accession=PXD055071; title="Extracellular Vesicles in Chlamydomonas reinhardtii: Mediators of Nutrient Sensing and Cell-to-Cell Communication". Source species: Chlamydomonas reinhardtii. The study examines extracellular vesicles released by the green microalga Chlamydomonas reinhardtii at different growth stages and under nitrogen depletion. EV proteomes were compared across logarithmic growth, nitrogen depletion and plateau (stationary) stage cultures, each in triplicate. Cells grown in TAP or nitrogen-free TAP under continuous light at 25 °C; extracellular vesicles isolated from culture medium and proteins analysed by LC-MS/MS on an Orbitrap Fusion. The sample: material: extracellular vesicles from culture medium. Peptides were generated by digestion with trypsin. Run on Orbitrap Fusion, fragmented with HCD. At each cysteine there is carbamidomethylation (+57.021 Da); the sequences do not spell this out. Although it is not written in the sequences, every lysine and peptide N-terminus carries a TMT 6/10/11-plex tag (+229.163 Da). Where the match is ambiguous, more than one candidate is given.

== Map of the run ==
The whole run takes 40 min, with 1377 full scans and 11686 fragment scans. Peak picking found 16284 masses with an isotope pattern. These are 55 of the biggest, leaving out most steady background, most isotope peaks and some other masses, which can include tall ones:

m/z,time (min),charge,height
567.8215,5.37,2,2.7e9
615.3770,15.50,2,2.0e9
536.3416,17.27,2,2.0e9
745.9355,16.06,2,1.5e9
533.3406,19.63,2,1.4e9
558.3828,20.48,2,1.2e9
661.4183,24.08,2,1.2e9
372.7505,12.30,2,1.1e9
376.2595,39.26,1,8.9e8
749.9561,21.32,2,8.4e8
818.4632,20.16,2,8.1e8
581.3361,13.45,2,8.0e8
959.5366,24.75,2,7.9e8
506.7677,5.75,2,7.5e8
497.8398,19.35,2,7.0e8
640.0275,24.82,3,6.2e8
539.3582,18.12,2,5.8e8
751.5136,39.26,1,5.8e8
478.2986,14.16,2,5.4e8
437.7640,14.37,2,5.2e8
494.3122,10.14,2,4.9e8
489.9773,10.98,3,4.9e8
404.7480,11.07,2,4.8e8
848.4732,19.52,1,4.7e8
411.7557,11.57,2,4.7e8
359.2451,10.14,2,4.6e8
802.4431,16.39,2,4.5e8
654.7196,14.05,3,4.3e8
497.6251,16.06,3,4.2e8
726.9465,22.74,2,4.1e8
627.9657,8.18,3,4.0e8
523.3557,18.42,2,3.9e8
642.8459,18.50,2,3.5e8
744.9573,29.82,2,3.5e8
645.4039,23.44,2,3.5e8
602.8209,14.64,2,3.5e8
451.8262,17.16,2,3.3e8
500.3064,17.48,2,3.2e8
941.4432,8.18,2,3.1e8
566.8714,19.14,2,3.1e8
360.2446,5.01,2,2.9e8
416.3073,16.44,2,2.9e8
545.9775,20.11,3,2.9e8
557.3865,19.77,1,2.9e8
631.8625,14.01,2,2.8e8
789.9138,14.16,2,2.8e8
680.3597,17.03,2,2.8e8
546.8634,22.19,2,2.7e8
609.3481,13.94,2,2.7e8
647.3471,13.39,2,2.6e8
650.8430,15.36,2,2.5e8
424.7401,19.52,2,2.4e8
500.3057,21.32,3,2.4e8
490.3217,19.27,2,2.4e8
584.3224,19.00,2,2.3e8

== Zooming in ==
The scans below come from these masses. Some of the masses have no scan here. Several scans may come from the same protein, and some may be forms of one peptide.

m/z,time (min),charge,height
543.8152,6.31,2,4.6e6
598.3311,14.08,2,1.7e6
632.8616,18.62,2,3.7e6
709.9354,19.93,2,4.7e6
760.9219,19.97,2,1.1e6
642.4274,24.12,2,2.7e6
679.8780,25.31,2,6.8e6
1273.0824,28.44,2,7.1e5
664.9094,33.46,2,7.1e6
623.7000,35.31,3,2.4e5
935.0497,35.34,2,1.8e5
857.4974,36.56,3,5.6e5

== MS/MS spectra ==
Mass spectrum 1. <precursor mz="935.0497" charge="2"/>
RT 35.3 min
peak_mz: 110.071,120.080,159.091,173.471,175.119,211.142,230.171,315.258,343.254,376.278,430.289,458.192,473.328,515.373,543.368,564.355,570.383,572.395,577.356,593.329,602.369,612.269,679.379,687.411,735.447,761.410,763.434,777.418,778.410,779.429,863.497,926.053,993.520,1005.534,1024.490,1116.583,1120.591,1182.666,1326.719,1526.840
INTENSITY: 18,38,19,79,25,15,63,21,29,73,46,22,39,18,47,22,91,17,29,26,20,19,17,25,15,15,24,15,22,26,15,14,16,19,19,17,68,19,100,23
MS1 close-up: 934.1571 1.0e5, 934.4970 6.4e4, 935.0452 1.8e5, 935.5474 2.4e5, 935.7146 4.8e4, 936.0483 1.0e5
Top candidate: LSLPLWQDAAVATVR
Certainty: 90%
Protein: Uncharacterized protein (CHLRE_04g215250v5, A0A2K3DTS5)
Fragment ions:
* 1326.719 = y12
* 230.171 = cleaved tag
* 543.368 = b3
* 430.289 = b2
* 343.254 = b1
* 175.119 = y1
* 687.411 = y7
* 1526.840 = y14
* 315.258 = a1
* 159.091 = immonium W
* 1182.666 = b8
* 515.373 = a3
* 1116.583 = y10
* 926.053 = precursor-H2O 2+

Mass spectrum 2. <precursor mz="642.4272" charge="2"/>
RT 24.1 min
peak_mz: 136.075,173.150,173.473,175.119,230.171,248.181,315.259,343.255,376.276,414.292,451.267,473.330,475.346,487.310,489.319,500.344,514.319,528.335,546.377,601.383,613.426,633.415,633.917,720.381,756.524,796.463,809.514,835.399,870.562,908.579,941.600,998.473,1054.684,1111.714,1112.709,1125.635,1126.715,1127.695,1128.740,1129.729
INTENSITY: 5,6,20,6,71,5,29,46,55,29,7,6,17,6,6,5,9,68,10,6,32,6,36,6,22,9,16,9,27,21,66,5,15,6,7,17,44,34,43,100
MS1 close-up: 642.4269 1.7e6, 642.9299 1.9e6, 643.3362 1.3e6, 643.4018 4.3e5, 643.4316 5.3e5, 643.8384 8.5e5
Top candidate: IANLPAVK
Certainty: 80%
Alternative assignments: something unlisted (20%)
Protein: Uncharacterized protein (CHLRE_16g682725v5, A8JBB4), if the peptide is right
Fragment ions:
* 230.171 = cleaved tag
* 528.335 = b3
* 941.600 = y7
* 376.276 = y1
* 343.255 = b1
* 633.917 = precursor-NH3 2+
* 414.292 = b2
* 315.259 = a1
* 870.562 = y6
* 756.524 = y5
* 908.579 = b7
* 475.346 = y2
* 809.514 = b6
* 546.377 = y3
* 633.415 = precursor-H2O 2+
* 500.344 = a3

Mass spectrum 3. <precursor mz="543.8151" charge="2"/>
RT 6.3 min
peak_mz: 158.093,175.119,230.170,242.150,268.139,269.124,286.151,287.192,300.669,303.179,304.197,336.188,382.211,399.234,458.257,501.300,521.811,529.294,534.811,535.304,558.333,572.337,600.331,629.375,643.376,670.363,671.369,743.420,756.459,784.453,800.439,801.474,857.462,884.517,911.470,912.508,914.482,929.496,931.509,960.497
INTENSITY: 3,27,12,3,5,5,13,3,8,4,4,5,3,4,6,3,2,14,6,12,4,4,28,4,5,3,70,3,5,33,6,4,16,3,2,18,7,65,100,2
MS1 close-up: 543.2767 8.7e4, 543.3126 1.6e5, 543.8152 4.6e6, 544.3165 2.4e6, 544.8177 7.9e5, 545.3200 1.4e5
Top candidate: GGNAAAIQR
Certainty: 99%
Protein: Uncharacterized protein (CHLRE_04g215250v5, A0A2K3DTS5)
Fragment ions:
* 671.369 = b6
* 784.453 = b7
* 600.331 = b5
* 175.119 = y1
* 912.508 = b8
* 529.294 = b4
* 286.151 = y2-NH3
* 230.170 = cleaved tag
* 535.304 = precursor-NH3 2+
* 534.811 = precursor-H2O 2+
* 458.257 = b3
* 800.439 = y8
* 643.376 = a6
* 756.459 = a7
* 629.375 = y6
* 558.333 = y5
* 399.234 = y3-NH3
* 572.337 = a5
* 303.179 = y2
* 287.192 = b1
* 242.150 = internal IQ
* 884.517 = a8
* 501.300 = a4
* 158.093 = y1-NH3
* 743.420 = y7

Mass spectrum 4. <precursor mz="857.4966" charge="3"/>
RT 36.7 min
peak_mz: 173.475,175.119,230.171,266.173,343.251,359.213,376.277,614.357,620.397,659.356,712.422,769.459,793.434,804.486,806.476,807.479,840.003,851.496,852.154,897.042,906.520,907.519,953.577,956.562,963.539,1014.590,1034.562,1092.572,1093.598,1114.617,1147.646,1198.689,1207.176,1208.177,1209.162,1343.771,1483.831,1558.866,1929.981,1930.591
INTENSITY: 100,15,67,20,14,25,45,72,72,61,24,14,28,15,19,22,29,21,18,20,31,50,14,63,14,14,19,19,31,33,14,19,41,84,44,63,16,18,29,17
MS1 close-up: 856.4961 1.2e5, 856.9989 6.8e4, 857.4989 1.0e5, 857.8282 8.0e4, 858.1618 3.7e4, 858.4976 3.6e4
Top candidate: LGGSDGPGKPVLAALLAAYGER
Certainty: 90%
Protein: Uncharacterized protein (CHLRE_04g215250v5, A0A2K3DTS5)
Fragment ions:
* 614.357 = b9 2+
* 230.171 = cleaved tag
* 956.562 = y17 2+
* 1343.771 = y13
* 659.356 = b5
* 1114.617 = y21 2+
* 840.003 = b14 2+
* 712.422 = b11 2+
* 851.496 = precursor-H2O 3+
* 1198.689 = b21 2+
* 1034.562 = y10
* 175.119 = y1
* 804.486 = b13 2+
* 343.251 = b1
* 1147.646 = y11
* 963.539 = y9

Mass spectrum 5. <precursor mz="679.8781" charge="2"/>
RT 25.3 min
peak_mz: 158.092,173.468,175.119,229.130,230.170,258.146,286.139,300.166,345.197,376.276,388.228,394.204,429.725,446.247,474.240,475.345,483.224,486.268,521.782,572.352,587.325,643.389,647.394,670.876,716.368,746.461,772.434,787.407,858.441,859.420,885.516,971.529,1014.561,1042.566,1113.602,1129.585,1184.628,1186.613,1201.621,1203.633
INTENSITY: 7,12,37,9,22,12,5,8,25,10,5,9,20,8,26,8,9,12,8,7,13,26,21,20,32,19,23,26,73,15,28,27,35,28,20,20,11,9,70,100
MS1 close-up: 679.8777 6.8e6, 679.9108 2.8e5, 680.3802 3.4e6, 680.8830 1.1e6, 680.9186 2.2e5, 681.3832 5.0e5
Top candidate: DELEAALAAAR
Certainty: 99%
Protein: Uncharacterized protein (CHLRE_04g215250v5, A0A2K3DTS5)
Fragment ions:
* 858.441 = b6
* 175.119 = y1
* 1014.561 = y10
* 716.368 = b4
* 885.516 = y9
* 1042.566 = b8
* 971.529 = b7
* 643.389 = y7
* 787.407 = b5
* 474.240 = b2
* 345.197 = b1
* 772.434 = y8
* 230.170 = cleaved tag
* 1113.602 = b9
* 670.876 = precursor-H2O 2+
* 587.325 = b3
* 1184.628 = b10
* 229.130 = y2-NH3
* 300.166 = y3-NH3
* 446.247 = a2
* 572.352 = y6
* 158.092 = y1-NH3
* 388.228 = y4

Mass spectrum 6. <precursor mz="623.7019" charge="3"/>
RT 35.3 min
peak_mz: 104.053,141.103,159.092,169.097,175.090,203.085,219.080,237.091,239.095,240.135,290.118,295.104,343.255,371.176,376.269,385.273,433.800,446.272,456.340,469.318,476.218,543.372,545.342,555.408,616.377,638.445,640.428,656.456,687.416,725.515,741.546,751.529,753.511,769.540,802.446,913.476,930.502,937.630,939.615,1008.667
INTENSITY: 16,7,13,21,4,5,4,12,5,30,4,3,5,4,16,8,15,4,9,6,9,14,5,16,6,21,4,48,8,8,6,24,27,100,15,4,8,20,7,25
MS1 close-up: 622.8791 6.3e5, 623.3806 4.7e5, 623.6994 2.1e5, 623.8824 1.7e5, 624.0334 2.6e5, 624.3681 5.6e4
Same neutral mass as scan 1, at another charge and at about the same time. Shared peaks include that scan's b1, b3 and y7.
Top candidate: LSLPLWQDAAVATVR
Certainty: 98%
Protein: Uncharacterized protein (CHLRE_04g215250v5, A0A2K3DTS5)
Fragment ions:
* 753.511 = b5
* 802.446 = y8
* 543.372 = b3
* 159.092 = immonium W
* 930.502 = y9
* 687.416 = y7
* 725.515 = a5
* 616.377 = y6
* 343.255 = b1
* 545.342 = y5
* 640.428 = b4
* 913.476 = y9-NH3
* 446.272 = y4

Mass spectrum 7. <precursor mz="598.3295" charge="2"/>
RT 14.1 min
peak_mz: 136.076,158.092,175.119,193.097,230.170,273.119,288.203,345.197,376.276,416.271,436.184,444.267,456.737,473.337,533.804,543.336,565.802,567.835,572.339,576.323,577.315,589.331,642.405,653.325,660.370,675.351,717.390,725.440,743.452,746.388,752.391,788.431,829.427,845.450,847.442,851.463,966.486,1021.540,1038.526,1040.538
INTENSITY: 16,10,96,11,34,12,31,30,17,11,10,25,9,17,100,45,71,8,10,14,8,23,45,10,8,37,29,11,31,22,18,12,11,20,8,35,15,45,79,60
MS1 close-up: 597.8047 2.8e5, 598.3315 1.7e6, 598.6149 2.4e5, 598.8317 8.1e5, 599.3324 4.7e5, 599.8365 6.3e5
Top candidate: DVVVTYDR
Certainty: 99%
Protein: Peptidase A1 domain-containing protein (CHLRE_01g051950v5, A0A2K3E854)
Fragment ions:
* 175.119 = y1
* 1021.540 = b7
* 642.405 = b4
* 543.336 = b3
* 851.463 = y7
* 230.170 = cleaved tag
* 743.452 = b5
* 345.197 = b1
* 444.267 = b2
* 589.331 = precursor-H2O 2+
* 752.391 = y6
* 136.076 = immonium Y
* 273.119 = y2-NH3
* 416.271 = a2
* 725.440 = b5-H2O
* 158.092 = y1-NH3
* 436.184 = y3-NH3
* 653.325 = y5

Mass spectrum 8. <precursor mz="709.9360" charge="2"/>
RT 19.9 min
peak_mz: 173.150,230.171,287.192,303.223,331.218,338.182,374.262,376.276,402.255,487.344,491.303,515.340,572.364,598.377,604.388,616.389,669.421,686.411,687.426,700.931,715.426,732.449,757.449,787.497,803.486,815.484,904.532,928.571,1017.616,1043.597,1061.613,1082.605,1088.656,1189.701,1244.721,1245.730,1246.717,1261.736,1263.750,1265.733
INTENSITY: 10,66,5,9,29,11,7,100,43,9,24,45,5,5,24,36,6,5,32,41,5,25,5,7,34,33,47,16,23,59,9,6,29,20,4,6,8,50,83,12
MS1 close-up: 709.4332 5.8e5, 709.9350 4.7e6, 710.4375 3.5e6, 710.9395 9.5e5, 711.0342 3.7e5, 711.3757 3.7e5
Top candidate: TALTAQLDK
Certainty: 99%
Protein: Intraflagellar transport protein 81 (IFT81, Q68RJ5)
Fragment ions:
* 376.276 = y1
* 230.171 = cleaved tag
* 1043.597 = b8
* 904.532 = y6
* 515.340 = b3
* 402.255 = b2
* 700.931 = precursor-H2O 2+
* 616.389 = b4
* 803.486 = y5
* 815.484 = b6
* 687.426 = b5
* 1088.656 = y8
* 331.218 = b1
* 732.449 = y4
* 491.303 = y2
* 604.388 = y3
* 1017.616 = y7
* 928.571 = b7
* 487.344 = a3
* 303.223 = a1
* 374.262 = a2
* 669.421 = b5-H2O
* 715.426 = y4-NH3
* 598.377 = b4-H2O

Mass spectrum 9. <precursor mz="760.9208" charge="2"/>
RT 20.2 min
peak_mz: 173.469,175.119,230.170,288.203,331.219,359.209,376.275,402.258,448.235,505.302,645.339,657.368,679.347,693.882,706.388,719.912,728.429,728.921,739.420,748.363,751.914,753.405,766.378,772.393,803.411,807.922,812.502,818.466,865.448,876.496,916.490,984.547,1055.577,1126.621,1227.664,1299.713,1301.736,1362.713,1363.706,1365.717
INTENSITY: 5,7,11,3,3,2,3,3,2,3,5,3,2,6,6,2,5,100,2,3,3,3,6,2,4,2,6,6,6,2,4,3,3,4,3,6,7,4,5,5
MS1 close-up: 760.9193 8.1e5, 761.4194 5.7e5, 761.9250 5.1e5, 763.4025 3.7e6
Top candidate: TAAGDSALM(+15.99)LAVR
Certainty: 90%
Protein: Uncharacterized protein (CHLRE_04g215250v5, A0A2K3DTS5)
Fragment ions:
* 728.921 = precursor-CH4SO 2+
* 230.170 = cleaved tag
* 175.119 = y1
* 812.502 = y8-CH4SO
* 645.339 = b5
* 803.411 = b7
* 916.490 = b8
* 1126.621 = y12-CH4SO
* 331.219 = b1
* 751.914 = precursor-H2O 2+
* 984.547 = y10-CH4SO
* 402.258 = b2
* 876.496 = y8

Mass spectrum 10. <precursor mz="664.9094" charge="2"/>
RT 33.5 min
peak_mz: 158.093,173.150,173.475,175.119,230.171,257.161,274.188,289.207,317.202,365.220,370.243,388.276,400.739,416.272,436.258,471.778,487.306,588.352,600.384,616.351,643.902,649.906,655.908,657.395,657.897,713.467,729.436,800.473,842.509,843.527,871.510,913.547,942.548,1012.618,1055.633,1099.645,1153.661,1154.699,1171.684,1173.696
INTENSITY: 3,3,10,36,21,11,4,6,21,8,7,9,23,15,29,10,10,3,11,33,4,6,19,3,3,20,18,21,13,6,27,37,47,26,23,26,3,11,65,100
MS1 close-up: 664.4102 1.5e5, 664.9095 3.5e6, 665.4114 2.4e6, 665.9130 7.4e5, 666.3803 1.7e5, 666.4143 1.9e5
Top candidate: SVAEIAAALVR
Certainty: 99%
Protein: Uncharacterized protein (CHLRE_04g215250v5, A0A2K3DTS5)
Fragment ions:
* 942.548 = b8
* 913.547 = y9
* 175.119 = y1
* 616.351 = b4
* 871.510 = b7
* 1012.618 = y10
* 1055.633 = b9
* 230.171 = cleaved tag
* 800.473 = b6
* 317.202 = b1
* 713.467 = y7
* 655.908 = precursor-H2O 2+
* 729.436 = b5
* 416.272 = b2
* 842.509 = y8
* 600.384 = y6
* 1154.699 = b10
* 257.161 = y2-NH3
* 487.306 = b3
* 388.276 = a2
* 370.243 = y3-NH3
* 289.207 = a1
* 274.188 = y2
* 158.093 = y1-NH3

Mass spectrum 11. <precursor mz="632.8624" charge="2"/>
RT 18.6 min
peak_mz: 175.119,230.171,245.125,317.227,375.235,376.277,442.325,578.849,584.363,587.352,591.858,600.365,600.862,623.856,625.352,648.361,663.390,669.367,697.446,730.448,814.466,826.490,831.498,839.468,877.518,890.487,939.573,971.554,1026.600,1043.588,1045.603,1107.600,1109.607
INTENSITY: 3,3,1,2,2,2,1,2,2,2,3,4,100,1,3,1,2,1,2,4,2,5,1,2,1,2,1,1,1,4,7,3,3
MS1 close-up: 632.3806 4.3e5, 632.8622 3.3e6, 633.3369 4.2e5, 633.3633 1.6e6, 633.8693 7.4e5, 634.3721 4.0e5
Top candidate: GM(+15.99)TLIEISR
Certainty: 90%
Protein: Intraflagellar transport protein 81 (IFT81, Q68RJ5)
Fragment ions:
* 600.862 = precursor-CH4SO 2+
* 826.490 = b6-CH4SO
* 730.448 = y6
* 175.119 = y1
* 230.171 = cleaved tag
* 375.235 = y3
* 890.487 = b6
* 814.466 = y7-NH3
* 584.363 = b4-CH4SO
* 697.446 = b5-CH4SO
* 623.856 = precursor-H2O 2+
* 245.125 = y2-NH3
* 831.498 = y7
* 939.573 = b7-CH4SO
* 648.361 = b4
* 1026.600 = b8-CH4SO

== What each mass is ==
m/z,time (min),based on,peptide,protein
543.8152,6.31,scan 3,GGNAAAIQR,Uncharacterized protein (A0A2K3DTS5)
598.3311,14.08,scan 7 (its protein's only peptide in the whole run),DVVVTYDR,Peptidase A1 domain-containing protein (A0A2K3E854) (rests on one peptide)
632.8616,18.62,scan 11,GM(+15.99)TLIEISR,IFT81
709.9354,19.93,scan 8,TALTAQLDK,IFT81
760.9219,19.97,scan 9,TAAGDSALM(+15.99)LAVR,Uncharacterized protein (A0A2K3DTS5)
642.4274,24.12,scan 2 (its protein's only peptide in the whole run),IANLPAVK (uncertain),"Uncharacterized protein (A8JBB4), if the peptide is right (rests on one peptide)"
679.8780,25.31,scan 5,DELEAALAAAR,Uncharacterized protein (A0A2K3DTS5)
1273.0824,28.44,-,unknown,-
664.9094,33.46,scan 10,SVAEIAAALVR,Uncharacterized protein (A0A2K3DTS5)
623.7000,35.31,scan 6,LSLPLWQDAAVATVR,Uncharacterized protein (A0A2K3DTS5)
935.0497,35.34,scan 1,LSLPLWQDAAVATVR,Uncharacterized protein (A0A2K3DTS5)
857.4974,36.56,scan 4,LGGSDGPGKPVLAALLAAYGER,Uncharacterized protein (A0A2K3DTS5)

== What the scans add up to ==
- Scans 1, 3, 4, 5, 6, 9 and 10: 6 peptides of Uncharacterized protein (CHLRE_04g215250v5, A0A2K3DTS5). These scans cover residues 1030-1040, 1123-1137, 1516-1524, 1610-1620, 1706-1727 and 1734-1746 of its 2462 residues.
- Scans 8 and 11: 2 peptides of Intraflagellar transport protein 81 (IFT81, Q68RJ5). These scans cover residues 373-381 and 481-489 of its 683 residues.